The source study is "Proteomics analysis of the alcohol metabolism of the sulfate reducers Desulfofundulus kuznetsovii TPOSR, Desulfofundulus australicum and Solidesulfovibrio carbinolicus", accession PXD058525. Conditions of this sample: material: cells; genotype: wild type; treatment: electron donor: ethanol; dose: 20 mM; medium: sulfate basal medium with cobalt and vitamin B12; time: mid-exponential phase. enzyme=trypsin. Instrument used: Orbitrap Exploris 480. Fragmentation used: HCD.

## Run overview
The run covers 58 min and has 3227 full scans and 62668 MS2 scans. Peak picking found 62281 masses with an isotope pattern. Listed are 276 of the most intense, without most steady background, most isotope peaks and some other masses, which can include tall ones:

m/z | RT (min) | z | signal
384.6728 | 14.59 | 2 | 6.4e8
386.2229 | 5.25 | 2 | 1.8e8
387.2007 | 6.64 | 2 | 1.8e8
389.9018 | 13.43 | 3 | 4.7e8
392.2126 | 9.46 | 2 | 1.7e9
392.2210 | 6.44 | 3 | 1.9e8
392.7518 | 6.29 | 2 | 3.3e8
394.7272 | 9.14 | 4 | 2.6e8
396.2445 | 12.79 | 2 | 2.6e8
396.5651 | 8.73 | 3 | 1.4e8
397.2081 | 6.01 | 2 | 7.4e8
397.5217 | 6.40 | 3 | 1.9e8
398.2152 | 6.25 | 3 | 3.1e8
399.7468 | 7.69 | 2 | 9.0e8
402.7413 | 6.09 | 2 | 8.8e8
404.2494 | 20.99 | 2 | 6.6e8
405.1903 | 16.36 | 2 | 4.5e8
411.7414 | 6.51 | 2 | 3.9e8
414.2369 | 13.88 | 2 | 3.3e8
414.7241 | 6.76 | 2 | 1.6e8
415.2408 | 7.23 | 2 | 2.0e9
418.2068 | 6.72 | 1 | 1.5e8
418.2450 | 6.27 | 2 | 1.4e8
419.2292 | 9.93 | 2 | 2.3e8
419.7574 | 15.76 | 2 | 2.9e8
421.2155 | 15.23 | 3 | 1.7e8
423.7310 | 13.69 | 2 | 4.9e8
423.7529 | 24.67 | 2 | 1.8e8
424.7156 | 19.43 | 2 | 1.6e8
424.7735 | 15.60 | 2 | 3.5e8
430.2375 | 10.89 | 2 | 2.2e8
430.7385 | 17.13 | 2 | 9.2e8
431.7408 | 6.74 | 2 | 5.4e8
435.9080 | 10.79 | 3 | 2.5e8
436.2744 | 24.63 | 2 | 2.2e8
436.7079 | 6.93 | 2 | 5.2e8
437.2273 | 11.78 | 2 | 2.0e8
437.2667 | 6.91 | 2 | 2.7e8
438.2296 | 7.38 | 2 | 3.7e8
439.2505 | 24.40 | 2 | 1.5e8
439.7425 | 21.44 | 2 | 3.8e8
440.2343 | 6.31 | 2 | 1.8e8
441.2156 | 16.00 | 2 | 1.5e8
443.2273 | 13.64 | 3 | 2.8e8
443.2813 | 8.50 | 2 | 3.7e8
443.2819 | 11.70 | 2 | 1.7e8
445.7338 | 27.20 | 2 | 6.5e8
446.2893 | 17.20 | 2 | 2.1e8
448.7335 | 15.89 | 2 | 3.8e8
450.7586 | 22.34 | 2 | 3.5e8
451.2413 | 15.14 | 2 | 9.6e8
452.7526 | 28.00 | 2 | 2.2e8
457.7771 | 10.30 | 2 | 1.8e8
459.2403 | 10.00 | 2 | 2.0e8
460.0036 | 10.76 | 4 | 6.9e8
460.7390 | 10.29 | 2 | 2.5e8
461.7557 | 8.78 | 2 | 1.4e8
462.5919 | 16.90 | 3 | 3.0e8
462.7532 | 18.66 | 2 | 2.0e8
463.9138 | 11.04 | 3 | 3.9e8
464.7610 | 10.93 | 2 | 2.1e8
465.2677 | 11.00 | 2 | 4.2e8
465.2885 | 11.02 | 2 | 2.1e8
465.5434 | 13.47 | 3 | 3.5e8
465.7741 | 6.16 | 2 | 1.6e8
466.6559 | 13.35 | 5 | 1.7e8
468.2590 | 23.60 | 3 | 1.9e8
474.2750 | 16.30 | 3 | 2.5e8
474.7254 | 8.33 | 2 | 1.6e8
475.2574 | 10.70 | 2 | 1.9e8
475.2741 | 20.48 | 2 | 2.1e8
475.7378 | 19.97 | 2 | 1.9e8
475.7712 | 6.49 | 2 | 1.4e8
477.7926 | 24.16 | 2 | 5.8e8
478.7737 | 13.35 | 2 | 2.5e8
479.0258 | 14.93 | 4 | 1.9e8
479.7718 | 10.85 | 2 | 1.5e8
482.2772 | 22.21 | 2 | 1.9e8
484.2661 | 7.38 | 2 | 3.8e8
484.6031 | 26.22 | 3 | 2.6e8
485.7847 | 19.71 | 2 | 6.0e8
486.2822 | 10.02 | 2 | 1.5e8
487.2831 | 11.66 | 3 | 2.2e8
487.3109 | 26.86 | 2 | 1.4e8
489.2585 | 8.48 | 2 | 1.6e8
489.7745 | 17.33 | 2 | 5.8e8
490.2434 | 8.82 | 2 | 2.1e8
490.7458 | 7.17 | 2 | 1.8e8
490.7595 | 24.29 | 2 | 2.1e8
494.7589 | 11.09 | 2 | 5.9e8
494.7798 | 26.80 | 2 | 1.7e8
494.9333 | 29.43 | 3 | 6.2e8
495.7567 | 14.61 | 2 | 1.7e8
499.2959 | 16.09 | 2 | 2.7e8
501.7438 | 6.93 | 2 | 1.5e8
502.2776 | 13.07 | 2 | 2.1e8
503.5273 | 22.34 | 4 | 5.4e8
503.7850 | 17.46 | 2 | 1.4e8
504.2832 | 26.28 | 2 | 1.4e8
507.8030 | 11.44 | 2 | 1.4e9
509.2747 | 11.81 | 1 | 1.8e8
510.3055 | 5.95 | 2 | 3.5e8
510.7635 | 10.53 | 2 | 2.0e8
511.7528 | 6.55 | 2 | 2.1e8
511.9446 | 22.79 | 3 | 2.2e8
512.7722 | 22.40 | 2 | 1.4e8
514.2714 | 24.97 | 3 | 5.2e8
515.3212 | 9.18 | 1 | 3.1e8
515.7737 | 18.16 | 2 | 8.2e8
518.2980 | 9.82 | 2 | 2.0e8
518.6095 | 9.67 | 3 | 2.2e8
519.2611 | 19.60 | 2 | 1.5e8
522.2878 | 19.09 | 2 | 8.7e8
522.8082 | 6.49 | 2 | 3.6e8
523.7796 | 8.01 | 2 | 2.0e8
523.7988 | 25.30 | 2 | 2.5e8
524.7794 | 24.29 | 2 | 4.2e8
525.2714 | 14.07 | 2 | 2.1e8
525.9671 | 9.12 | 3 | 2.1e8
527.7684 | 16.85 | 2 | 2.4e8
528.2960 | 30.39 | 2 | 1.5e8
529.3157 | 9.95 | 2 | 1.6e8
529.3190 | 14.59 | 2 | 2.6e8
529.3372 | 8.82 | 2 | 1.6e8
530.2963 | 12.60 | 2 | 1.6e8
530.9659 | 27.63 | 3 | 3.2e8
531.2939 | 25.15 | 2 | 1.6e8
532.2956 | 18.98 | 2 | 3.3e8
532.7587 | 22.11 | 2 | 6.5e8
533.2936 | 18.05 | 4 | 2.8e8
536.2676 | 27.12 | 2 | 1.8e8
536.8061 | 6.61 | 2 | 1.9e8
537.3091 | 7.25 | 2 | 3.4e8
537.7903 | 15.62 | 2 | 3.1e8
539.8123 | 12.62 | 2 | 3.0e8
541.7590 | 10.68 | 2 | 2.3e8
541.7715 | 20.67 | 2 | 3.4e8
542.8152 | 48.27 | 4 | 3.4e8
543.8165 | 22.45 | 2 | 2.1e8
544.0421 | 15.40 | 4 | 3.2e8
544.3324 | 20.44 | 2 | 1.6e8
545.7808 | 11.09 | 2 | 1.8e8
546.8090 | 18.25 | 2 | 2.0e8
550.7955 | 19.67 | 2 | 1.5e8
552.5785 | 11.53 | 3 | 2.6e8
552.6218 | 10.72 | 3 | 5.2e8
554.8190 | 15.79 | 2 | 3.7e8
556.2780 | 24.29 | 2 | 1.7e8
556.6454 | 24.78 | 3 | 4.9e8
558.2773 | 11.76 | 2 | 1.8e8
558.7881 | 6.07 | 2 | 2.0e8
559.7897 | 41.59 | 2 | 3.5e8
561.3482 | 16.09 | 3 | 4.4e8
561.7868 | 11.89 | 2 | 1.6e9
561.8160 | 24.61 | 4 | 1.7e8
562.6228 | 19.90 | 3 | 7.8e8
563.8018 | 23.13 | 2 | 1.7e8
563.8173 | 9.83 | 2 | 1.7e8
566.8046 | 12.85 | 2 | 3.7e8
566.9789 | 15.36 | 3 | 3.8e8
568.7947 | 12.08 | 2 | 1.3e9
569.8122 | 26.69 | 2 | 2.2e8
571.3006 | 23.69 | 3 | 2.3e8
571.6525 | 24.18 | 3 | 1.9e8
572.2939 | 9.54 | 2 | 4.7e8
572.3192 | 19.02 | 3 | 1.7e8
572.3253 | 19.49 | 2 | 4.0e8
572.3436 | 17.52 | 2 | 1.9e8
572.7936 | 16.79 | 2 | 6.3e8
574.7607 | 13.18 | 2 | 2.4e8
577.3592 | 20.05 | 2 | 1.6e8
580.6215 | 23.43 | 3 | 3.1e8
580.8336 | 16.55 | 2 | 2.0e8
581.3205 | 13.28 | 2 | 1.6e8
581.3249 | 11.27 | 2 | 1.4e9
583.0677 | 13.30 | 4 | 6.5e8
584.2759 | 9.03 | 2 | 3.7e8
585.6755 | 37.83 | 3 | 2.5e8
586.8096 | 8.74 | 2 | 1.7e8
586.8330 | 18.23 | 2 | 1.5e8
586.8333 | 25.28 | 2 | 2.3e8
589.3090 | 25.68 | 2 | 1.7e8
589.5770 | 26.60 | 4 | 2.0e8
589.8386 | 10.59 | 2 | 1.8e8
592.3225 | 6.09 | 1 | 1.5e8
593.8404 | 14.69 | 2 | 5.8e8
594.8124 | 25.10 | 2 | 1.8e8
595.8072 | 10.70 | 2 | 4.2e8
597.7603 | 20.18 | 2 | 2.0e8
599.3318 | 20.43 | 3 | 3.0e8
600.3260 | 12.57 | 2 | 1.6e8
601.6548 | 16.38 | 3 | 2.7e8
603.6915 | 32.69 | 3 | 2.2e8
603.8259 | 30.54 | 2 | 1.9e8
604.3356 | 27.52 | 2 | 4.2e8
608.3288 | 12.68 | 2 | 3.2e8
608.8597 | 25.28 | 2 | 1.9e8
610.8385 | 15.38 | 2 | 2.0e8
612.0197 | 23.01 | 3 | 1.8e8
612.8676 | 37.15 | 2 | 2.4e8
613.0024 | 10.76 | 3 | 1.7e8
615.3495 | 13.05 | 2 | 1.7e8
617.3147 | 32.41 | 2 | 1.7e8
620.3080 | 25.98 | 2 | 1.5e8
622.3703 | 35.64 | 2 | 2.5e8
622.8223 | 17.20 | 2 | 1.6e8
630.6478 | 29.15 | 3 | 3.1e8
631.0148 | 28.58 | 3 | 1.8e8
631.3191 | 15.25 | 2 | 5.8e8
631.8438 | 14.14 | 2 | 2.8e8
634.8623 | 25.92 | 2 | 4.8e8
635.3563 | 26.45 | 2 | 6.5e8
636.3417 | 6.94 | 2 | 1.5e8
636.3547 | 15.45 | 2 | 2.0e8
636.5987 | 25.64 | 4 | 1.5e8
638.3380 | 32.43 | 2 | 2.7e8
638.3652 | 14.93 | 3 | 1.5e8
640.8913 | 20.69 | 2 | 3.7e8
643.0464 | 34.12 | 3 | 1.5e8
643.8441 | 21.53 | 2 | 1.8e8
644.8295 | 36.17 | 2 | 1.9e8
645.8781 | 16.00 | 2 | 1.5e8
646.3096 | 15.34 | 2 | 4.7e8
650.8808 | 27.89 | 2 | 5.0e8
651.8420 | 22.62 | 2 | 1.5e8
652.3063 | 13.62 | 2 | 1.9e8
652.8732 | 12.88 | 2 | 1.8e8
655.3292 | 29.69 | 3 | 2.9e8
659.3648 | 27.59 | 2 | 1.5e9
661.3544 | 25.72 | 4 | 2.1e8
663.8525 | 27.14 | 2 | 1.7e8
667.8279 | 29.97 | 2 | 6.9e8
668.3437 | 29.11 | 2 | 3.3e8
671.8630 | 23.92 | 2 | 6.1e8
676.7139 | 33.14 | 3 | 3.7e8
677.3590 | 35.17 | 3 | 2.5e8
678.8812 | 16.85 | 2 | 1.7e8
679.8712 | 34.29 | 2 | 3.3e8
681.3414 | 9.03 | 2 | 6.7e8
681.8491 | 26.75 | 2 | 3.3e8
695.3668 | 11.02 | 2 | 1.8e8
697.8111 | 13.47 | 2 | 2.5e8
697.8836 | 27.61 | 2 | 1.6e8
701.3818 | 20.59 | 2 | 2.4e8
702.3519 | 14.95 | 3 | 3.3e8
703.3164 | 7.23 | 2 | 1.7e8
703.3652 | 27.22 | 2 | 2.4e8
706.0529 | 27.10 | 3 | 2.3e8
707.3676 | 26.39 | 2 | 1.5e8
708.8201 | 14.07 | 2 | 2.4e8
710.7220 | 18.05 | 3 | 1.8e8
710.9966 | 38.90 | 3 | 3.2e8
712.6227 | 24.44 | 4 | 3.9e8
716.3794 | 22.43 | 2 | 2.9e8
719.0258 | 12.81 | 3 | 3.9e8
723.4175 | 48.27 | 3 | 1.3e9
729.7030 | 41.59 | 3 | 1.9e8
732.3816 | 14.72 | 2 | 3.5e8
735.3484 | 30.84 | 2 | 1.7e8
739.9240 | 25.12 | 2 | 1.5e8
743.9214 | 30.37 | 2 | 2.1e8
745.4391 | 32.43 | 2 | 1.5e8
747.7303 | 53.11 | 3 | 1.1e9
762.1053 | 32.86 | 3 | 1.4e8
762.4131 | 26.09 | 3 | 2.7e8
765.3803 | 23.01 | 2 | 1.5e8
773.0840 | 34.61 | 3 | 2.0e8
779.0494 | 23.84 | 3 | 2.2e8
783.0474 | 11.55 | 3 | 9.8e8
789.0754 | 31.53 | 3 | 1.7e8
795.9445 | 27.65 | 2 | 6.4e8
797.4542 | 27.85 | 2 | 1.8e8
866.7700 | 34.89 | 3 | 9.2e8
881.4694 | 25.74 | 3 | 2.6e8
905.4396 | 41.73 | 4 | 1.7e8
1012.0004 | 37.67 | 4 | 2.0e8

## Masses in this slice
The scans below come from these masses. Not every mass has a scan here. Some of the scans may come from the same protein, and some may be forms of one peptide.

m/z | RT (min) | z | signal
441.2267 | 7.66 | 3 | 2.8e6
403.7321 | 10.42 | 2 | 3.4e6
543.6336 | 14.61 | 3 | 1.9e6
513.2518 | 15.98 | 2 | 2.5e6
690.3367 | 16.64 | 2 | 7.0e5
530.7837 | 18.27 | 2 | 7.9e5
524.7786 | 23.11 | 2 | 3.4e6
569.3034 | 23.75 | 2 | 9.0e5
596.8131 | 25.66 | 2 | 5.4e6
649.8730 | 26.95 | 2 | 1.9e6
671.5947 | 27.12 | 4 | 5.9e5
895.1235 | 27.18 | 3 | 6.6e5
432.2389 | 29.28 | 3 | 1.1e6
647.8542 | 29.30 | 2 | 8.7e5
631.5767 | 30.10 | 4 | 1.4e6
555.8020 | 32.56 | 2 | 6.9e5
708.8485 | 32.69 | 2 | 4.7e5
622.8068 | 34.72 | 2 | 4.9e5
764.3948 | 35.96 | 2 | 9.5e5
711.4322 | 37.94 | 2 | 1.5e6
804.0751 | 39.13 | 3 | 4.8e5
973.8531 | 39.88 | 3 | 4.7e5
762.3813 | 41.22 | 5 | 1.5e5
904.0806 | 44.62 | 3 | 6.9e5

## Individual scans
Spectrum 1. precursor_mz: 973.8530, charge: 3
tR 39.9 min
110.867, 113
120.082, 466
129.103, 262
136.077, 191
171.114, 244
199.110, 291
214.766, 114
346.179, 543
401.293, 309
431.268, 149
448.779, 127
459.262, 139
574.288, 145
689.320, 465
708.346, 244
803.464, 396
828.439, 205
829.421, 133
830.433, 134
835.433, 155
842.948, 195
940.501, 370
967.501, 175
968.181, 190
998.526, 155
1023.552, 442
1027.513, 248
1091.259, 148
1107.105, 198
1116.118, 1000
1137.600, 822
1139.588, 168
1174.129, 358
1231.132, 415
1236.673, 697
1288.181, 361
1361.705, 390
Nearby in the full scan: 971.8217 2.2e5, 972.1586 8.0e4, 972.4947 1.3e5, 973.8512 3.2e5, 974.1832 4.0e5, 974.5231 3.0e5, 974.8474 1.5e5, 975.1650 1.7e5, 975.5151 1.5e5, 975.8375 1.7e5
Proposed sequence: TPFIDDPAGLSGKDLGVVNGYSSLDILR 90%
Source protein: histidine kinase (C3Y92_13130, A0A4P6HLQ6, Solidesulfovibrio carbinolicus)
What each peak is: 120.08 (imm. F), 136.08 (imm. Y), 171.11 (a2+), 199.11 (b2+), 346.18 (b3+), 401.29 (y3+), 431.27 (a4+), 459.26 (b4+), 574.29 (b5+), 689.32 (b6+), 803.46 (y7+), 968.18 (parent-NH3+++), 1023.55 (y9+), 1027.51 (b10+), 1107.11 (y22-H2O++), 1116.12 (y22++), 1137.60 (y10+), 1231.13 (y24++), 1236.67 (y11+)

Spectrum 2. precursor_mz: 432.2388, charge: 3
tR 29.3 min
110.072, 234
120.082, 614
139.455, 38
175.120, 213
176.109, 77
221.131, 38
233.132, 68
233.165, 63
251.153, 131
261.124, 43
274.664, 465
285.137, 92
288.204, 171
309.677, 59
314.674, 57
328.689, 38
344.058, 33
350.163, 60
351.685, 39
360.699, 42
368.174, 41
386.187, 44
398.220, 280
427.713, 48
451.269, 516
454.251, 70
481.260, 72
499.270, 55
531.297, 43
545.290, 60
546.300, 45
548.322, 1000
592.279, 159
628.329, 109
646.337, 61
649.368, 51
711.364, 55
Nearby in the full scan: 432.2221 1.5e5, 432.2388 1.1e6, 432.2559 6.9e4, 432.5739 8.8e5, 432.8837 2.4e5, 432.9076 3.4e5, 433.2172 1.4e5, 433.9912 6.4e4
Proposed sequence: FLHFTTPYLR 99%
Source protein: histidine kinase (C3Y92_13130, A0A4P6HLQ6, Solidesulfovibrio carbinolicus)
What each peak is: 110.07 (imm. H), 120.08 (imm. F), 175.12 (y1+), 233.13 (internal-PY-CO), 233.17 (a2+), 251.15 (internal-LH), 261.12 (internal-PY), 274.66 (y4++), 285.14 (internal-HF), 288.20 (y2+), 368.17 (internal-HFT-H2O), 386.19 (internal-HFT), 398.22 (b3+), 451.27 (y3+), 499.27 (internal-LHFT), 531.30 (y4-NH3+), 545.29 (b4+), 548.32 (y4+), 628.33 (b5-H2O+), 646.34 (b5+), 649.37 (y5+)

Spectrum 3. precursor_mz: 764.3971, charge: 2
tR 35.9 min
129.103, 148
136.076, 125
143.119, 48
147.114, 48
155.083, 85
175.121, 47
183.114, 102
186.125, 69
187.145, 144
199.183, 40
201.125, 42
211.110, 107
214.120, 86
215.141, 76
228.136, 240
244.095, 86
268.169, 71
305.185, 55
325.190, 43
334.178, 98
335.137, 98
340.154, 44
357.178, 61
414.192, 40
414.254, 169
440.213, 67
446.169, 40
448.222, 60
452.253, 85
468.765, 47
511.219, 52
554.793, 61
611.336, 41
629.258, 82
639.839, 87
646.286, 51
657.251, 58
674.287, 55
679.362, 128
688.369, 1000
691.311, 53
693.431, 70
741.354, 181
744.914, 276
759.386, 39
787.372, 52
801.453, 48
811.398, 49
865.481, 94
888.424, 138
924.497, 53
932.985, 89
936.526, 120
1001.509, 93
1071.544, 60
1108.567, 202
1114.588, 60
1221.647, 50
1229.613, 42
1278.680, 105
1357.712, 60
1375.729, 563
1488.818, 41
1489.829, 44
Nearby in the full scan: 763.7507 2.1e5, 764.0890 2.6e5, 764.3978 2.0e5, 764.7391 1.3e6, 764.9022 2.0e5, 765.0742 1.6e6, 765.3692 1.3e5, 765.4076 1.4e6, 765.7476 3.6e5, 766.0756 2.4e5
Proposed sequence: NVAELLFPDDPAAR 90%
Source protein: histidine kinase (C3Y92_13130, A0A4P6HLQ6, Solidesulfovibrio carbinolicus)
What each peak is: 175.12 (y1+), 186.13 (a2+), 214.12 (b2+), 414.19 (b4+), 741.35 (y7+), 888.42 (y8+), 1001.51 (y9+), 1114.59 (y10+)
Probable second peptide in the scan: LNENGYILPGLGDAGDKIFGTK, 3+, precursor 764.74. Ions: 147.11 (y1+), 228.14 (b2+), 305.19 (y3+), 357.18 (b3+), 452.25 (y4+), 691.31 (b6+), 693.43 (y6+), 865.48 (y8+), 1071.54 (b10+), 1108.57 (y11+), 1221.65 (y12+), 1278.68 (y13+), 1375.73 (y14+), 1488.82 (y15+)

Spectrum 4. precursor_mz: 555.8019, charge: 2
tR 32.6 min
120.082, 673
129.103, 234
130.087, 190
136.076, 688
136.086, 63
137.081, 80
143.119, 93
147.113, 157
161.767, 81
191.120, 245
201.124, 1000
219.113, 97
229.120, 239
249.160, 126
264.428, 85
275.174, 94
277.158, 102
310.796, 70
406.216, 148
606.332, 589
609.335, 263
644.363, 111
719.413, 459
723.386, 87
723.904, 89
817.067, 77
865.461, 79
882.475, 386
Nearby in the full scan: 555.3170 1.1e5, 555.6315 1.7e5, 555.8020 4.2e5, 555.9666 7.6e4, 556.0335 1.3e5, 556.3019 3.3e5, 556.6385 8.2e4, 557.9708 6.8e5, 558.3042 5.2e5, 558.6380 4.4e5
Proposed sequence: DLYLSLMQK 99%
Source protein: histidine kinase (C3Y92_13130, A0A4P6HLQ6, Solidesulfovibrio carbinolicus)
What each peak is: 129.10 (y1-H2O+), 130.09 (y1-NH3+), 136.08 (imm. Y), 137.08 (imm. Y M+1), 147.11 (y1+), 201.12 (a2+), 229.12 (b2+), 249.16 (internal-LY-CO), 275.17 (y2+), 277.16 (internal-LY), 406.22 (y3+), 606.33 (y5+), 719.41 (y6+), 865.46 (y7-NH3+), 882.48 (y7+)

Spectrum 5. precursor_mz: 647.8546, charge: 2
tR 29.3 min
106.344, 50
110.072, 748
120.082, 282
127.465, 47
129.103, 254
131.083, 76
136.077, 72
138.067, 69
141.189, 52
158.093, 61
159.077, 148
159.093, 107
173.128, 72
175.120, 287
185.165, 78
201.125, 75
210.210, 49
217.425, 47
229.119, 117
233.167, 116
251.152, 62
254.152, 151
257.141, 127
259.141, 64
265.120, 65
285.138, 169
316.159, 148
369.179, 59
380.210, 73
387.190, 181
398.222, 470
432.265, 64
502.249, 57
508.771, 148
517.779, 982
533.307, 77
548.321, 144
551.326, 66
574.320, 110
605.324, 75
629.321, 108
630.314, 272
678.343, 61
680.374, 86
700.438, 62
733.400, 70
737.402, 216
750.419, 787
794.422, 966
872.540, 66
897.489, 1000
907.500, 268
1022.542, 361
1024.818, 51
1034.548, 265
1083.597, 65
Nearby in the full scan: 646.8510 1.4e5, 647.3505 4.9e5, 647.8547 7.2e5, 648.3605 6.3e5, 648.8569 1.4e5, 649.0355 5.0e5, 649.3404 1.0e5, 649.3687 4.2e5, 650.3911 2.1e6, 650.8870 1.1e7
Same neutral mass as scan 2, at another charge and at about the same time. The peaks in common include that scan's b3+, y1+ and y4+.
Proposed sequence: FLHFTTPYLR 99%
Source protein: histidine kinase (C3Y92_13130, A0A4P6HLQ6, Solidesulfovibrio carbinolicus)
What each peak is: 110.07 (imm. H), 120.08 (imm. F), 136.08 (imm. Y), 158.09 (y1-NH3+), 175.12 (y1+), 233.17 (a2+), 251.15 (internal-LH), 257.14 (internal-HF-CO), 285.14 (internal-HF), 380.21 (b3-H2O+), 398.22 (b3+), 508.77 (y8-H2O++), 517.78 (y8++), 548.32 (y4+), 574.32 (y9++), 750.42 (y6+), 897.49 (y7+), 1034.55 (y8+)
Probable second peptide in the scan: ASLDLGGFTGTVR, 2+, precursor 647.35. Ions: 159.08 (b2+), 387.19 (b4+), 533.31 (y5+), 680.37 (y6+), 737.40 (y7+), 794.42 (y8+), 907.50 (y9+)

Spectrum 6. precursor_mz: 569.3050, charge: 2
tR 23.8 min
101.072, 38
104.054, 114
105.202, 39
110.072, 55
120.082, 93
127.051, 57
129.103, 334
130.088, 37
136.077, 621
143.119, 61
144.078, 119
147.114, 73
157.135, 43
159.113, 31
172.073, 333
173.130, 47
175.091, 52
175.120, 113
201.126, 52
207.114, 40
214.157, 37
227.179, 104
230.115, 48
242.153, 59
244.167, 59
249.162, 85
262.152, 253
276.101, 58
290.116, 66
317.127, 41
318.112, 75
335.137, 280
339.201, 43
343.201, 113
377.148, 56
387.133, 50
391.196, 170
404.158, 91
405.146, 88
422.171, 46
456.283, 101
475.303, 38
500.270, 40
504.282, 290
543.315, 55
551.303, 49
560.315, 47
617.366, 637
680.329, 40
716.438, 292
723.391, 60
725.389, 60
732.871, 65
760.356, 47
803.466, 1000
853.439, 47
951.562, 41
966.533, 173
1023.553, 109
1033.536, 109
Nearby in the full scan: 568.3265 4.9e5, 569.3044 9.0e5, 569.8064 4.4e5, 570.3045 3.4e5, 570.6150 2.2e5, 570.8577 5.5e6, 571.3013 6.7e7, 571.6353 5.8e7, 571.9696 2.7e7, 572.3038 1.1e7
Proposed sequence: NGYSSLDILR 99%
Source protein: histidine kinase (C3Y92_13130, A0A4P6HLQ6, Solidesulfovibrio carbinolicus)
What each peak is: 136.08 (imm. Y), 144.08 (a2+), 172.07 (b2+), 173.13 (internal-SL-CO), 175.12 (y1+), 201.13 (internal-SL), 227.18 (internal-IL), 317.13 (b3-H2O+), 318.11 (b3-NH3+), 335.14 (b3+), 404.16 (b4-H2O+), 405.15 (b4-NH3+), 422.17 (b4+), 716.44 (y6+), 803.47 (y7+), 966.53 (y8+), 1023.55 (y9+)

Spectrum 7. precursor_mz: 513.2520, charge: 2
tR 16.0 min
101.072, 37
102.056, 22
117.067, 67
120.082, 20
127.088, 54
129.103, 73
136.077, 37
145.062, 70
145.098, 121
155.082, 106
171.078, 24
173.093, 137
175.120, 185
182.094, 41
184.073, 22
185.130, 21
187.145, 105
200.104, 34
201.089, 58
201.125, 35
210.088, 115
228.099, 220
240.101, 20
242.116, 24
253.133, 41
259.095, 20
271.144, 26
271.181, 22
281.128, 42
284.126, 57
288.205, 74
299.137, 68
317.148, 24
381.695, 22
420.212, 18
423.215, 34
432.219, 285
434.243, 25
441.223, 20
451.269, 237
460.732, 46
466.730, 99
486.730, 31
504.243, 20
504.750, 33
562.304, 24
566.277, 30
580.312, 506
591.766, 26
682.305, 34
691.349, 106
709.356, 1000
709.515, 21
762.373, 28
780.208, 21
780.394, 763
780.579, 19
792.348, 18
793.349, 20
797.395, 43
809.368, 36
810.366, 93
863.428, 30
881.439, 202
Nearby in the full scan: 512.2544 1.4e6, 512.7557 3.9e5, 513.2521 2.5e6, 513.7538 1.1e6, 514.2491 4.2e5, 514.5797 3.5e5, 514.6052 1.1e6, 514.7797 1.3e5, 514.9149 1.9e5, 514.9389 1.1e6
Proposed sequence: GSTAEEYLR 99%
Source protein: histidine kinase (C3Y92_13130, A0A4P6HLQ6, Solidesulfovibrio carbinolicus)
What each peak is: 102.06 (imm. E), 117.07 (a2+), 136.08 (imm. Y), 145.06 (b2+), 145.10 (internal-TA-CO), 155.08 (internal-TA-H2O), 173.09 (internal-TA), 175.12 (y1+), 201.09 (internal-AE), 228.10 (b3-H2O+), 259.10 (internal-EE), 271.18 (y2-NH3+), 288.21 (y2+), 299.14 (b4-H2O+), 317.15 (b4+), 381.70 (y6-H2O++), 432.22 (y7-H2O++), 434.24 (y3-NH3+), 441.22 (y7++), 451.27 (y3+), 504.24 (parent-H2O++), 562.30 (y4-H2O+), 580.31 (y4+), 691.35 (y5-H2O+), 709.36 (y5+), 780.39 (y6+), 863.43 (y7-H2O+), 881.44 (y7+)

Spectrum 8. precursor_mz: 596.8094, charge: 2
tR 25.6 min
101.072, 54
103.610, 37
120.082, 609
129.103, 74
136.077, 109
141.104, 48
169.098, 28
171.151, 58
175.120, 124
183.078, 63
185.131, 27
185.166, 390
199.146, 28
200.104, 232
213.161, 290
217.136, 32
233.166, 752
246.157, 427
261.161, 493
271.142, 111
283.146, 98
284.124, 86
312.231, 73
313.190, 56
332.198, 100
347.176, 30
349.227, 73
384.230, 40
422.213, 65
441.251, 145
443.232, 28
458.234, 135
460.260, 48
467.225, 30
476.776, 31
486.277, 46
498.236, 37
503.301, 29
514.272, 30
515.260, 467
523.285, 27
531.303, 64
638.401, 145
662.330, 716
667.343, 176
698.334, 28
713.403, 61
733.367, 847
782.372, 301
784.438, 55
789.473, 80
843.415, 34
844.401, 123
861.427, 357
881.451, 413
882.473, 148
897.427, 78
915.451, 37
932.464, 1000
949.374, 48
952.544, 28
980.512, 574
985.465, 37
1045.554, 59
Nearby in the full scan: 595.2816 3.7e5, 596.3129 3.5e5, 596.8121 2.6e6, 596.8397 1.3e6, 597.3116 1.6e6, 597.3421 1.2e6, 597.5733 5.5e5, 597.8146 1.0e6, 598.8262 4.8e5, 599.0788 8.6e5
Proposed sequence: FLAQAFGPDAR 90%
Source protein: Aminoglycoside phosphotransferase (C3Y92_07840, A0A4P6HJU8, Solidesulfovibrio carbinolicus)
What each peak is: 101.07 (imm. Q), 120.08 (imm. F), 175.12 (y1+), 185.13 (internal-LA), 200.10 (internal-AQ), 233.17 (a2+), 246.16 (y2+), 261.16 (b2+), 271.14 (internal-AQA), 284.12 (internal-PDA), 313.19 (internal-LAQ), 332.20 (b3+), 347.18 (internal-QAF), 384.23 (internal-LAQA), 422.21 (y8-H2O++), 443.23 (b4-NH3+), 458.23 (y4+), 460.26 (b4+), 498.24 (y5-NH3+), 514.27 (b5-NH3+), 515.26 (y5+), 662.33 (y6+), 733.37 (y7+), 843.42 (y8-H2O+), 844.40 (y8-NH3+), 861.43 (y8+), 932.46 (y9+), 1045.55 (y10+)

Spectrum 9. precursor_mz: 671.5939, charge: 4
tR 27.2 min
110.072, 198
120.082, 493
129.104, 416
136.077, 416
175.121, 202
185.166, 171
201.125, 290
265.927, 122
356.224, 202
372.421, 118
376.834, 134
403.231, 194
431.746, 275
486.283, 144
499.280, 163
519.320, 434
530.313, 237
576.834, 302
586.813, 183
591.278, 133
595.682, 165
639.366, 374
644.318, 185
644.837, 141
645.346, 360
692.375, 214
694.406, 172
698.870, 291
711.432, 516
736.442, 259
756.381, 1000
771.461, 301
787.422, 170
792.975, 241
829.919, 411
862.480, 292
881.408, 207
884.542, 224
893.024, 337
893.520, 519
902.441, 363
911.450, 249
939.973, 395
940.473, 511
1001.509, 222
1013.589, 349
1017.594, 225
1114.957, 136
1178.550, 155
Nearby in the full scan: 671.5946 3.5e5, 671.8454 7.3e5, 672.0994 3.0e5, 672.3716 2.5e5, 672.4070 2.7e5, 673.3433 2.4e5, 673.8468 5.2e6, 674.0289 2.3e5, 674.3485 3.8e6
Proposed sequence: HVRPMALGYFDEDDNLVPVSRPR 90%
Source protein: Aminoglycoside phosphotransferase (C3Y92_07840, A0A4P6HJU8, Solidesulfovibrio carbinolicus)
What each peak is: 110.07 (imm. H), 120.08 (imm. F), 136.08 (imm. Y), 175.12 (y1+), 356.22 (y6++), 403.23 (b7++), 431.75 (b8++), 519.32 (y9++), 576.83 (y10++), 586.81 (b10++), 692.38 (b6+), 694.41 (y6-NH3+), 698.87 (y12++), 711.43 (y6+), 756.38 (y13++), 829.92 (y14++), 862.48 (b8+), 902.44 (y15-H2O++), 911.45 (y15++)
Probable second peptide in the scan: YIRPALGIEVDEQLNQR, 3+, precursor 672.03. Ions: 530.31 (b4+), 771.46 (b7+), 884.54 (b8+), 1001.51 (y8+), 1013.59 (b9+)

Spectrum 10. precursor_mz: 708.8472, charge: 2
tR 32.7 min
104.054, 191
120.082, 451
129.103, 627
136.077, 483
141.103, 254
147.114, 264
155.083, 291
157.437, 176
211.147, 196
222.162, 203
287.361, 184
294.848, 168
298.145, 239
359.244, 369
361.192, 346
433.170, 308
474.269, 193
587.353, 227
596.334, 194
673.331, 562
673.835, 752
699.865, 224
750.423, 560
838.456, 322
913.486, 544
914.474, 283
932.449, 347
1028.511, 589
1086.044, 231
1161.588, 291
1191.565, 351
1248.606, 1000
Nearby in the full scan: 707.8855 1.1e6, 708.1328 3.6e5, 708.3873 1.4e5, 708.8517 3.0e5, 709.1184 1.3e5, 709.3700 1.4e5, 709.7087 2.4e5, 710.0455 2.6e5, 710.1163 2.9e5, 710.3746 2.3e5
Proposed sequence: APGYDYYLDLAR 99%
Source protein: Aminoglycoside phosphotransferase (C3Y92_07840, A0A4P6HJU8, Solidesulfovibrio carbinolicus)
What each peak is: 136.08 (imm. Y), 141.10 (a2+), 155.08 (internal-PG), 359.24 (y3+), 474.27 (y4+), 587.35 (y5+), 673.33 (y11++), 673.84 (y11++ M+1), 750.42 (y6+), 913.49 (y7+), 1028.51 (y8+), 1191.57 (y9+), 1248.61 (y10+)

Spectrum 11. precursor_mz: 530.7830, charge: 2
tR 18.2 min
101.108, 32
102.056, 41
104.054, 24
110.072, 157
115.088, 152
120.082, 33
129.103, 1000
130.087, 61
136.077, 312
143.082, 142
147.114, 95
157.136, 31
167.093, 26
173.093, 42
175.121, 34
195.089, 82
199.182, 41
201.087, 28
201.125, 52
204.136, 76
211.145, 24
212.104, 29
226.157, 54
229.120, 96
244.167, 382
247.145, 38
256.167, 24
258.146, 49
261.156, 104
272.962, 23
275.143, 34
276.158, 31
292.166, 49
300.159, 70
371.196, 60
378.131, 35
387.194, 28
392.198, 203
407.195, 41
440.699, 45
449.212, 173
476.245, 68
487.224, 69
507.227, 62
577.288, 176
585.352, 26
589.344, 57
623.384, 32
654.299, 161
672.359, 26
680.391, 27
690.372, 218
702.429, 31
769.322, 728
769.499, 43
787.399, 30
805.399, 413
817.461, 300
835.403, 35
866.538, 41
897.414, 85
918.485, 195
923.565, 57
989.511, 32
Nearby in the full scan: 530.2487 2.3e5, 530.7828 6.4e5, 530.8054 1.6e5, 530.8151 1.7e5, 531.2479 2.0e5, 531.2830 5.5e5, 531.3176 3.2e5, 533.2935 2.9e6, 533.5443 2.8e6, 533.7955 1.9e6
Proposed sequence: AALDLTAEEK 99%
Source protein: histidine kinase (C3Y92_13130, A0A4P6HLQ6, Solidesulfovibrio carbinolicus)
What each peak is: 101.11 (imm. K), 102.06 (imm. E), 115.09 (a2+), 129.10 (y1-H2O+), 130.09 (y1-NH3+), 143.08 (b2+), 147.11 (y1+), 256.17 (b3+), 258.15 (y2-H2O+), 276.16 (y2+), 300.16 (internal-ALD), 371.20 (b4+), 387.19 (y3-H2O+), 577.29 (y5+), 672.36 (y6-H2O+), 690.37 (y6+), 805.40 (y7+), 918.49 (y8+)

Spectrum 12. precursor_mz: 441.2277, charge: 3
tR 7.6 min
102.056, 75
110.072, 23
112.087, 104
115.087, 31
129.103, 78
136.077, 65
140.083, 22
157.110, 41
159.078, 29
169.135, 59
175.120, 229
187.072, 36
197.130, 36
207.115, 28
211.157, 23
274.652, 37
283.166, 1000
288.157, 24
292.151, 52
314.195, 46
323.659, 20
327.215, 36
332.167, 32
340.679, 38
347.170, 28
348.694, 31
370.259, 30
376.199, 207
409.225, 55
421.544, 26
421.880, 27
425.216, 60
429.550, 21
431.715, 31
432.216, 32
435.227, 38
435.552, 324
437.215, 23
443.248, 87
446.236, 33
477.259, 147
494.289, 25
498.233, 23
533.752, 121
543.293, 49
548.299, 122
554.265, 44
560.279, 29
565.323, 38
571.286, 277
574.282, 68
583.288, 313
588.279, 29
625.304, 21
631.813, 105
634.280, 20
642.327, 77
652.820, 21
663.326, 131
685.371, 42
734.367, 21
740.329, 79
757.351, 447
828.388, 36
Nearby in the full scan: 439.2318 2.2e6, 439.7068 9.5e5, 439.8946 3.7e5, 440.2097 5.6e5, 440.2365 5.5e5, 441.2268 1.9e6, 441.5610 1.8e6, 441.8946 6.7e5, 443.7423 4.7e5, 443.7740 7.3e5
Proposed sequence: RVADEADAYRR 99%
Source protein: histidine kinase (C3Y92_13130, A0A4P6HLQ6, Solidesulfovibrio carbinolicus)
What each peak is: 102.06 (imm. E), 112.09 (imm. R-NH3), 136.08 (imm. Y), 157.11 (y1-H2O+), 159.08 (internal-AD-CO), 175.12 (y1+), 187.07 (internal-AD), 274.65 (y4-NH3++), 283.17 (y4++), 314.20 (y2-NH3+), 327.22 (b3+), 332.17 (y5-NH3++), 340.68 (y5++), 376.20 (y6++), 425.22 (b4-NH3+), 431.72 (y7-H2O++), 432.22 (y7-H2O++ M+1), 435.23 (parent-H2O+++), 435.55 (parent-NH3+++), 477.26 (y3-NH3+), 494.29 (y3+), 498.23 (y8++), 533.75 (y9++), 543.29 (a5+), 548.30 (y4-NH3+), 554.27 (b5-NH3+), 565.32 (y4+), 571.29 (b5+), 574.28 (b10++), 583.29 (y10++), 642.33 (b6+), 663.33 (y5-NH3+), 734.37 (y6-NH3+), 740.33 (b7-NH3+), 757.35 (b7+), 828.39 (b8+)

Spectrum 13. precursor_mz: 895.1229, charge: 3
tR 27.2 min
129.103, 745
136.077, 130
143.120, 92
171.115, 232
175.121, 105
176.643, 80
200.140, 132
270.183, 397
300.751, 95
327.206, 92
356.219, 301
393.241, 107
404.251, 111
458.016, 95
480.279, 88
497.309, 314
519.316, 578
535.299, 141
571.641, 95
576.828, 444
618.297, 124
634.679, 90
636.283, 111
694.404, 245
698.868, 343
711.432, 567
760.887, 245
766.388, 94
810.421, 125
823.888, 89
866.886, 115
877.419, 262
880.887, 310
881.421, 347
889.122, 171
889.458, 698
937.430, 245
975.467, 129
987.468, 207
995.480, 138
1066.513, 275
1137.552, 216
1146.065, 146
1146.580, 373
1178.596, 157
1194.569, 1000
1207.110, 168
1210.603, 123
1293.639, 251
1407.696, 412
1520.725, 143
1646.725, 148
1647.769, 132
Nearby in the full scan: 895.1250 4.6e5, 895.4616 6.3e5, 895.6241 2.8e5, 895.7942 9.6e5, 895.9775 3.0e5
The same neutral mass as scan 9, in a different charge state and at about the same time. Recurring here: scan 9's y1+, y6+, y6++, y9++, y10++ and y12++.
Proposed sequence: HVRPMALGYFDEDDNLVPVSRPR 90%
Source protein: Aminoglycoside phosphotransferase (C3Y92_07840, A0A4P6HJU8, Solidesulfovibrio carbinolicus)
What each peak is: 136.08 (imm. Y), 175.12 (y1+), 327.21 (internal-NLV), 356.22 (y6++), 393.24 (b3+), 519.32 (y9++), 576.83 (y10++), 694.40 (y6-NH3+), 698.87 (y12++), 711.43 (y6+), 880.89 (b15++), 889.12 (parent-H2O+++), 889.46 (parent-NH3+++), 937.43 (b16++), 1137.55 (y20-NH3++), 1146.07 (y20++), 1646.73 (b14+)

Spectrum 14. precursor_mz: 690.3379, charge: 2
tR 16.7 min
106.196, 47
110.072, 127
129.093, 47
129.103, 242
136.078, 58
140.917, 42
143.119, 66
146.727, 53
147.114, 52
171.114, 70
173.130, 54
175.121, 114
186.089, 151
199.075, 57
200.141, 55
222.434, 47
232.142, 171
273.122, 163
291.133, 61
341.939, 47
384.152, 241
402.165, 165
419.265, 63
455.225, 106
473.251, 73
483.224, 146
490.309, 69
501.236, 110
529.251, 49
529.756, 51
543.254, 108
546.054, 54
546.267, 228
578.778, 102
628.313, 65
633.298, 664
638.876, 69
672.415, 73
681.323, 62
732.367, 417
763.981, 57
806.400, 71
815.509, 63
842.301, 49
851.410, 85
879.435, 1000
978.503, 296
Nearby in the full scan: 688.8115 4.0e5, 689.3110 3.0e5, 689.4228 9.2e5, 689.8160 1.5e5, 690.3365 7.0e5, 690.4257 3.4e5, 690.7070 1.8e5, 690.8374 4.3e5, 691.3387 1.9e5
Proposed sequence: ESGQVFVSGAADGR 99%
Source protein: histidine kinase (C3Y92_13130, A0A4P6HLQ6, Solidesulfovibrio carbinolicus)
What each peak is: 175.12 (y1+), 186.09 (internal-GQ), 199.08 (b2-H2O+), 232.14 (y2+), 273.12 (internal-SGQ), 384.15 (b4-H2O+), 402.17 (b4+), 483.22 (b5-H2O+), 501.24 (b5+), 546.27 (y6+), 633.30 (y7+), 681.32 (parent-H2O++), 732.37 (y8+), 879.44 (y9+), 978.50 (y10+)

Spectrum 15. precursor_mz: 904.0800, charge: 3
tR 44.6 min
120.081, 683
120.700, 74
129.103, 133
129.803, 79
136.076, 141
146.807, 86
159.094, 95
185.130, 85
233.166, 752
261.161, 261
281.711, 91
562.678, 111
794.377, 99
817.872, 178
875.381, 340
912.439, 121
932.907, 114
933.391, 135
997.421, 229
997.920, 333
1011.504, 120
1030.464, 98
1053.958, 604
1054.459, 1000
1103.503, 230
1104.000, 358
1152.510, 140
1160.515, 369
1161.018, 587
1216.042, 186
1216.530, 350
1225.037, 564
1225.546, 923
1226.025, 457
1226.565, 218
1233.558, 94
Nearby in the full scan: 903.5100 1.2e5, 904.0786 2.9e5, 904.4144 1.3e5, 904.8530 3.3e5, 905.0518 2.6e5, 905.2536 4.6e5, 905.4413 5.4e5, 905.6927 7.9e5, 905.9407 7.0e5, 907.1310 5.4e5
Proposed sequence: FLENVLEDDRFDWANFNRYMD as its M+1 isotope 90%
Source protein: Aminoglycoside phosphotransferase (C3Y92_07840, A0A4P6HJU8, Solidesulfovibrio carbinolicus)
What each peak is: 120.08 (imm. F), 136.08 (imm. Y), 159.09 (imm. W), 233.17 (a2+), 261.16 (b2+), 817.87 (y12++), 875.38 (y13++), 997.42 (y15++), 997.92 (y15++ M+1), 1053.96 (y16++), 1054.46 (y16++ M+1), 1103.50 (y17++), 1104.00 (y17++ M+1), 1160.52 (y18++), 1161.02 (y18++ M+1), 1216.04 (y19-H2O++), 1216.53 (y9+), 1225.04 (y19++), 1225.55 (y19++ M+1)

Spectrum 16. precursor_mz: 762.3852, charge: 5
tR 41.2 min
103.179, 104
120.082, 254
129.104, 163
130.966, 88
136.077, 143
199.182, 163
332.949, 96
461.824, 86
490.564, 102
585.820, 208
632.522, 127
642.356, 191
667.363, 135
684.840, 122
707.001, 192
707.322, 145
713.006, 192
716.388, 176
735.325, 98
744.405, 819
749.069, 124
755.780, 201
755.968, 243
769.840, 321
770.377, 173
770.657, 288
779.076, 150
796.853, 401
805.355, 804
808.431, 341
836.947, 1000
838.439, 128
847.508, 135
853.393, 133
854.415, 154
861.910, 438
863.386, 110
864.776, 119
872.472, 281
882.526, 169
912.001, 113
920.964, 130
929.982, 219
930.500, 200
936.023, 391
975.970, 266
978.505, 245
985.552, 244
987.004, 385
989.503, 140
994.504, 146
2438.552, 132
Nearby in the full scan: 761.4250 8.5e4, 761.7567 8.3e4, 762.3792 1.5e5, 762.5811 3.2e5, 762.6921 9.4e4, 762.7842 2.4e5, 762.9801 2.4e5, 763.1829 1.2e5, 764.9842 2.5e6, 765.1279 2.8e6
Proposed sequence: QAHEDLDAANRDMAALLDNAGQGFLSVDRDGLVGPR 90%
Source protein: histidine kinase (C3Y92_13130, A0A4P6HLQ6, Solidesulfovibrio carbinolicus)
What each peak is: 120.08 (imm. F), 585.82 (y11++), 642.36 (y12++), 744.41 (y14++), 769.84 (b14++), 796.85 (b15-NH3++), 805.36 (b15++), 808.43 (y15++), 836.95 (y16++), 853.39 (b16-NH3++), 861.91 (b16++), 872.47 (y17++), 920.96 (y18-NH3++), 975.97 (b18++), 978.51 (y19-NH3++), 987.00 (y19++)

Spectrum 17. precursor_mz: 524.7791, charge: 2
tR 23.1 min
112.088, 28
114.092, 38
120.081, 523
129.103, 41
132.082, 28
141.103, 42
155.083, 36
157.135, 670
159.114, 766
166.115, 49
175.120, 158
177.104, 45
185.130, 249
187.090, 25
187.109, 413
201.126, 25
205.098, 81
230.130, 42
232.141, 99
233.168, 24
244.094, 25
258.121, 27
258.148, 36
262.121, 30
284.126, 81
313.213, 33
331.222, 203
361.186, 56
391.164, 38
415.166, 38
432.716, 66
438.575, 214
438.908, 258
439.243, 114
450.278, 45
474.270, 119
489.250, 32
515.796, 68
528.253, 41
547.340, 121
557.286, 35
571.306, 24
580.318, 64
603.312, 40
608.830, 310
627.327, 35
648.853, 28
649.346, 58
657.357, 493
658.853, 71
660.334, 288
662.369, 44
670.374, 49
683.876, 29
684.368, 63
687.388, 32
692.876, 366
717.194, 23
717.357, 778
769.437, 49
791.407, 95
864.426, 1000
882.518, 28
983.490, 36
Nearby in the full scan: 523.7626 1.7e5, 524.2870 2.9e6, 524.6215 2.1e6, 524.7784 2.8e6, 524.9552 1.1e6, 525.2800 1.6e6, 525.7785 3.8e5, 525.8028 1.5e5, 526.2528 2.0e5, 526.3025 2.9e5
Proposed sequence: AIFGGEIEGR 99%
Source protein: histidine kinase (C3Y92_13130, A0A4P6HLQ6, Solidesulfovibrio carbinolicus)
What each peak is: 112.09 (imm. R-NH3), 120.08 (imm. F), 157.14 (a2+), 175.12 (y1+), 177.10 (internal-FG-CO), 185.13 (b2+), 205.10 (internal-FG), 232.14 (y2+), 244.09 (internal-GGE), 262.12 (internal-FGG), 361.19 (y3+), 391.16 (internal-FGGE), 432.72 (y8++), 474.27 (y4+), 603.31 (y5+), 660.33 (y6+), 717.36 (y7+), 864.43 (y8+)

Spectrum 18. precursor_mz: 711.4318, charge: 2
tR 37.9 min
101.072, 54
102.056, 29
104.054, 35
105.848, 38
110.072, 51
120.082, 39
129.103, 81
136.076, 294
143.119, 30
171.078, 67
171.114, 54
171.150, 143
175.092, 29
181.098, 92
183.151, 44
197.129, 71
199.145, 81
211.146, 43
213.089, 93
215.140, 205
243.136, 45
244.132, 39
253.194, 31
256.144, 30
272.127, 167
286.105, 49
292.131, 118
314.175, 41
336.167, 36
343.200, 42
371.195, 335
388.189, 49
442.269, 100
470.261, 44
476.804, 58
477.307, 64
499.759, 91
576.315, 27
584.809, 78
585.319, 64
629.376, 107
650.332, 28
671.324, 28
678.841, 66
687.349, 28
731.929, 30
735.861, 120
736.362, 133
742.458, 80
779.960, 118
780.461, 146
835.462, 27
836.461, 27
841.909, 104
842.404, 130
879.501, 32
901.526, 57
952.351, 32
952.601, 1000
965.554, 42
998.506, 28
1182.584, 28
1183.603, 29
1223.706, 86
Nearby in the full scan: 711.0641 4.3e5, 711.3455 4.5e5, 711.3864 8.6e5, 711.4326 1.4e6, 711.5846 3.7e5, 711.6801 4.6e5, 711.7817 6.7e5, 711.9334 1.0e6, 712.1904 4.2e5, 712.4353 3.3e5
Proposed sequence: VVDGVPLLGINLGR 90%
Source protein: NAD kinase (nadK, A0A4P6HK81, Solidesulfovibrio carbinolicus)
What each peak is: 171.15 (a2+), 199.15 (b2+), 272.13 (internal-VDG), 314.18 (b3+), 343.20 (a4+), 371.20 (b4+), 442.27 (a5+), 470.26 (b5+), 476.80 (y9++), 477.31 (y9++ M+1), 629.38 (y6+), 742.46 (y7+), 952.60 (y9+), 1223.71 (y12+)

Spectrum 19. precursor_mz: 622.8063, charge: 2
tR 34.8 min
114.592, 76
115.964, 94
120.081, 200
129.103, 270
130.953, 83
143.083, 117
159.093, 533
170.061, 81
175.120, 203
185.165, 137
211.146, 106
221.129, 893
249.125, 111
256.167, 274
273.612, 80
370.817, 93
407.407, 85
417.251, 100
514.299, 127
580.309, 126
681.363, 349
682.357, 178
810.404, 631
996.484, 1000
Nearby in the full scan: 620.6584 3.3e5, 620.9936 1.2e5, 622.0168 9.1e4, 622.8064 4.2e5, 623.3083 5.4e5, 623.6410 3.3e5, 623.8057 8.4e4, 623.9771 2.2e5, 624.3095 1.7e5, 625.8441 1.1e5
Proposed sequence: TFWETYLER 99%
Source protein: Aminoglycoside phosphotransferase (C3Y92_07840, A0A4P6HJU8, Solidesulfovibrio carbinolicus)
What each peak is: 120.08 (imm. F), 159.09 (imm. W), 175.12 (y1+), 221.13 (a2+), 249.13 (b2+), 417.25 (y3+), 580.31 (y4+), 681.36 (y5+), 810.40 (y6+), 996.48 (y7+)

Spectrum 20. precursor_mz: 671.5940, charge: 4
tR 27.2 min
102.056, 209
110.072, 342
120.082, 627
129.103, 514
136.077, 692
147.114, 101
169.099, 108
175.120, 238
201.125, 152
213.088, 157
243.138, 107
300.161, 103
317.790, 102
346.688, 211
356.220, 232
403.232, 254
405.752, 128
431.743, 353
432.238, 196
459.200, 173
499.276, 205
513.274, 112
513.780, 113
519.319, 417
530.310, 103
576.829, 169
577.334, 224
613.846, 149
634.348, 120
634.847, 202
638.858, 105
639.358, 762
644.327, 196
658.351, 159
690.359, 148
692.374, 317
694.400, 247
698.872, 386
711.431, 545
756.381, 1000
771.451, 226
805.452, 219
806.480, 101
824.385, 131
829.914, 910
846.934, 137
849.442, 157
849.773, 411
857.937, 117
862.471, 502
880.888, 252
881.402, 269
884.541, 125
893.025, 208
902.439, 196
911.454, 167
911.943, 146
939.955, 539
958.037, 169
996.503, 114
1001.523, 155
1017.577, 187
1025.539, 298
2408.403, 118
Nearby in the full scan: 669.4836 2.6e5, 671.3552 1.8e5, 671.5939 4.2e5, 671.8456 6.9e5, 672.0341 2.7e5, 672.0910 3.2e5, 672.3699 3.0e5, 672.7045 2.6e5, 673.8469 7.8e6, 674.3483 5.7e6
The same neutral mass as scan 13, in a different charge state and at about the same time. The peaks in common include that scan's b15++, y1+, y6+, y6++, y9++, y10++ and y12++.
Proposed sequence: HVRPMALGYFDEDDNLVPVSRPR 99%
Source protein: Aminoglycoside phosphotransferase (C3Y92_07840, A0A4P6HJU8, Solidesulfovibrio carbinolicus)
What each peak is: 102.06 (imm. E), 110.07 (imm. H), 120.08 (imm. F), 136.08 (imm. Y), 175.12 (y1+), 346.69 (b6++), 356.22 (y6++), 403.23 (b7++), 405.75 (y7++), 431.74 (b8++), 513.27 (b9++), 513.78 (b9++ M+1), 519.32 (y9++), 576.83 (y10++), 577.33 (y10++ M+1), 634.35 (y11++), 644.33 (b11++), 690.36 (y12-NH3++), 692.37 (b6+), 694.40 (y6-NH3+), 698.87 (y12++), 711.43 (y6+), 756.38 (y13++), 805.45 (b7+), 829.91 (y14++), 849.44 (y22+++), 849.77 (y22+++ M+1), 862.47 (b8+), 880.89 (b15++), 902.44 (y15-H2O++), 911.45 (y15++), 939.96 (y16++), 996.50 (y17++), 1025.54 (b9+)

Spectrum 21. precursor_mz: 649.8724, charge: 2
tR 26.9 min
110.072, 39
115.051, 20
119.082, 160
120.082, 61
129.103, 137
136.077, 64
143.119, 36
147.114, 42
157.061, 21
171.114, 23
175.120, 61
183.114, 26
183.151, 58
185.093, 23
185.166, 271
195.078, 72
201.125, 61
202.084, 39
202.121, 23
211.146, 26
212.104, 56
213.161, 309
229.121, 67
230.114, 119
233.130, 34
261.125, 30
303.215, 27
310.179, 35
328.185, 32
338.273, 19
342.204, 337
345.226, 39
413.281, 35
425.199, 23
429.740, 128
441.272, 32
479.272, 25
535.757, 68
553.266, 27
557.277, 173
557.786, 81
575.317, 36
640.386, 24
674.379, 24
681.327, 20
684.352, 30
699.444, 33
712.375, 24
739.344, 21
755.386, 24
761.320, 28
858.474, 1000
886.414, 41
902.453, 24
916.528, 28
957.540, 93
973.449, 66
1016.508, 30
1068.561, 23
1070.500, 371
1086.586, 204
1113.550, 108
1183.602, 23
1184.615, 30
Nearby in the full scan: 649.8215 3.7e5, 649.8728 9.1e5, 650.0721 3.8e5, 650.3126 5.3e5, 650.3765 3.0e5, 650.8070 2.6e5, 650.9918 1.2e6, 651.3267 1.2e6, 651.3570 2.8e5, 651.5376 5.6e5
Proposed sequence: LVEVPSVTEGLR 99%
Source protein: histidine kinase (C3Y92_13130, A0A4P6HLQ6, Solidesulfovibrio carbinolicus)
What each peak is: 143.12 (internal-GL-CO), 171.11 (internal-GL), 175.12 (y1+), 183.11 (internal-VT-H2O), 185.09 (internal-PS), 185.17 (a2+), 201.13 (internal-VT), 213.16 (b2+), 229.12 (internal-VE), 342.20 (b3+), 345.23 (y3+), 413.28 (a4+), 429.74 (y8++), 441.27 (b4+), 479.27 (y9++), 575.32 (y5+), 858.47 (y8+), 957.54 (y9+), 1086.59 (y10+)
Probable second peptide in the scan: TQPSFWQDYK, 2+, precursor 650.31. Ions: 147.11 (y1+), 230.11 (b2+), 310.18 (y2+), 553.27 (y4+), 739.34 (y5+), 886.41 (y6+), 973.45 (y7+), 1070.50 (y8+)

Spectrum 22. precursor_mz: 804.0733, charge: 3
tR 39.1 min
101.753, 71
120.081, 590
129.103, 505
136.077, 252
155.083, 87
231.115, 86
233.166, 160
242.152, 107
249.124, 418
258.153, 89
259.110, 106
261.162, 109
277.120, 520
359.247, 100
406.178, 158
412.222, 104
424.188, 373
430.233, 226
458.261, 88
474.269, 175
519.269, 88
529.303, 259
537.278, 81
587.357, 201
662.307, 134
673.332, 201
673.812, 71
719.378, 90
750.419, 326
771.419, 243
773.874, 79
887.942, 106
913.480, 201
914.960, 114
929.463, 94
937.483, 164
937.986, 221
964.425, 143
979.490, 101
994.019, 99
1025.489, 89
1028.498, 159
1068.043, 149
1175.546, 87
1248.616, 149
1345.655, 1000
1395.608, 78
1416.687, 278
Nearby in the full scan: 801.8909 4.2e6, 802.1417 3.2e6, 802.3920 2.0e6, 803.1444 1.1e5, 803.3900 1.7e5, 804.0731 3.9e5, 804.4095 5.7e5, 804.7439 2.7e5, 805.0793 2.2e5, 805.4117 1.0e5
Compared with scan 10, this peptide measures about 993.52 Da heavier. Recurring here: that scan's y3+, y4+, y5+, y6+, y7+, y8+, y10+ and y11++.
Proposed sequence: EFFIVTEKAPGYDYYLDLAR 99%
Source protein: Aminoglycoside phosphotransferase (C3Y92_07840, A0A4P6HJU8, Solidesulfovibrio carbinolicus)
What each peak is: 120.08 (imm. F), 136.08 (imm. Y), 155.08 (internal-PG), 233.17 (internal-FI-CO), 249.12 (a2+), 259.11 (b2-H2O+), 261.16 (internal-FI), 277.12 (b2+), 359.25 (y3+), 406.18 (b3-H2O+), 424.19 (b3+), 430.23 (internal-TEKA), 458.26 (internal-VTEK), 474.27 (y4+), 519.27 (b4-H2O+), 537.28 (b4+), 587.36 (y5+), 673.33 (y11++), 719.38 (b6-H2O+), 750.42 (y6+), 887.94 (y15++), 913.48 (y7+), 937.48 (y16++), 937.99 (y16++ M+1), 994.02 (y17++), 1028.50 (y8+), 1248.62 (y10+), 1345.66 (y11+), 1416.69 (y12+)

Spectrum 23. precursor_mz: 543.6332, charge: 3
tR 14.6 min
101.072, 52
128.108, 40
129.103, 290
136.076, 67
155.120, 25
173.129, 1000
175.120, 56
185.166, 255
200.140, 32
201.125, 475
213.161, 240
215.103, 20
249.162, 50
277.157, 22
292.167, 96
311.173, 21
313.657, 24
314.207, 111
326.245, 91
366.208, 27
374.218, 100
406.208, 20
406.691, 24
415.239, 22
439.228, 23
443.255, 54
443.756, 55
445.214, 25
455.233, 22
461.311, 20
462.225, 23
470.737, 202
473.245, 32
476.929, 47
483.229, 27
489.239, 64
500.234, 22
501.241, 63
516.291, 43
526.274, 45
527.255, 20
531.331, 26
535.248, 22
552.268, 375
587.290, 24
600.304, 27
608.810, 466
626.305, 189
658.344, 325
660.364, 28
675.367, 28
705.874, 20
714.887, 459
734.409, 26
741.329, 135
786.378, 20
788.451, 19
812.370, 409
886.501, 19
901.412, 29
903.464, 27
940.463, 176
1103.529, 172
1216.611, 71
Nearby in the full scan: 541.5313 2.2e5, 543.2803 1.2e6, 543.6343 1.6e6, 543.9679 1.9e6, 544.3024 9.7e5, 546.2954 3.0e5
Proposed sequence: TVLVIYKADHDQAR 99%
Source protein: NAD kinase (nadK, A0A4P6HK81, Solidesulfovibrio carbinolicus)
What each peak is: 101.07 (imm. Q), 136.08 (imm. Y), 173.13 (a2+), 175.12 (y1+), 185.17 (internal-VL-CO), 200.14 (internal-KA), 201.13 (b2+), 213.16 (internal-VL), 249.16 (internal-IY-CO), 277.16 (internal-IY), 292.17 (internal-YK), 313.66 (y5++), 314.21 (b3+), 326.25 (internal-LVI), 374.22 (y3+), 406.69 (y7++), 462.23 (y8-NH3++), 470.74 (y8++), 476.93 (y12+++), 489.24 (y4+), 552.27 (y9++), 600.30 (y10-NH3++), 608.81 (y10++), 626.31 (y5+), 658.34 (y11++), 705.87 (y12-H2O++), 714.89 (y12++), 741.33 (y6+), 812.37 (y7+), 940.46 (y8+), 1103.53 (y9+), 1216.61 (y10+)

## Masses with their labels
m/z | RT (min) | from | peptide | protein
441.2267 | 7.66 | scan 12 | RVADEADAYRR | histidine kinase (A0A4P6HLQ6)
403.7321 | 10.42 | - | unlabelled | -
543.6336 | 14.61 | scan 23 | TVLVIYKADHDQAR | nadK
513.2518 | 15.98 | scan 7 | GSTAEEYLR | histidine kinase (A0A4P6HLQ6)
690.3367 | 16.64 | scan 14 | ESGQVFVSGAADGR | histidine kinase (A0A4P6HLQ6)
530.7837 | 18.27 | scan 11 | AALDLTAEEK | histidine kinase (A0A4P6HLQ6)
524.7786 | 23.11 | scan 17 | AIFGGEIEGR | histidine kinase (A0A4P6HLQ6)
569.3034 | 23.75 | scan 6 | NGYSSLDILR | histidine kinase (A0A4P6HLQ6)
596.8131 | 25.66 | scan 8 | FLAQAFGPDAR | Aminoglycoside phosphotransferase (A0A4P6HJU8)
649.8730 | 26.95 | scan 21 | LVEVPSVTEGLR | histidine kinase (A0A4P6HLQ6)
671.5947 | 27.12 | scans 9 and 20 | HVRPMALGYFDEDDNLVPVSRPR | Aminoglycoside phosphotransferase (A0A4P6HJU8)
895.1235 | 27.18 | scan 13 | HVRPMALGYFDEDDNLVPVSRPR | Aminoglycoside phosphotransferase (A0A4P6HJU8)
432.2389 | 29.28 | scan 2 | FLHFTTPYLR | histidine kinase (A0A4P6HLQ6)
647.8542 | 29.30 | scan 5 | FLHFTTPYLR | histidine kinase (A0A4P6HLQ6)
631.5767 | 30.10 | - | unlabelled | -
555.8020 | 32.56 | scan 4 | DLYLSLMQK | histidine kinase (A0A4P6HLQ6)
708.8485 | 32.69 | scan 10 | APGYDYYLDLAR | Aminoglycoside phosphotransferase (A0A4P6HJU8)
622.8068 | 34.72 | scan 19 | TFWETYLER | Aminoglycoside phosphotransferase (A0A4P6HJU8)
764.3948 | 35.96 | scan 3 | NVAELLFPDDPAAR | histidine kinase (A0A4P6HLQ6)
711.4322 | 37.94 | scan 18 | VVDGVPLLGINLGR | nadK
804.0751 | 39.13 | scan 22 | EFFIVTEKAPGYDYYLDLAR | Aminoglycoside phosphotransferase (A0A4P6HJU8)
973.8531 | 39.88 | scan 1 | TPFIDDPAGLSGKDLGVVNGYSSLDILR | histidine kinase (A0A4P6HLQ6)
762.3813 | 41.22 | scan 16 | QAHEDLDAANRDMAALLDNAGQGFLSVDRDGLVGPR | histidine kinase (A0A4P6HLQ6)
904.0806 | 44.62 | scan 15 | FLENVLEDDRFDWANFNRYMD as its M+1 isotope | Aminoglycoside phosphotransferase (A0A4P6HJU8)

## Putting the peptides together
- Scans 1, 2, 3, 4, 5, 6, 7, 11, 12, 14, 16, 17 and 21: 12 peptides of histidine kinase (C3Y92_13130, A0A4P6HLQ6, Solidesulfovibrio carbinolicus). These scans cover residues 37-46, 168-176, 388-397, 408-435, 443-454, 573-608, 615-638, 647-666 and 736-749 of its 1066 residues.
- Scans 8, 9, 10, 13, 15, 19, 20 and 22: 6 peptides of Aminoglycoside phosphotransferase (C3Y92_07840, A0A4P6HJU8, Solidesulfovibrio carbinolicus). These scans cover residues 21-31, 102-144, 301-309 and 350-370 of its 370 residues.
- Scans 18 and 23: 2 peptides of NAD kinase (nadK, A0A4P6HK81, Solidesulfovibrio carbinolicus). These scans cover residues 7-20 and 81-94 of its 287 residues.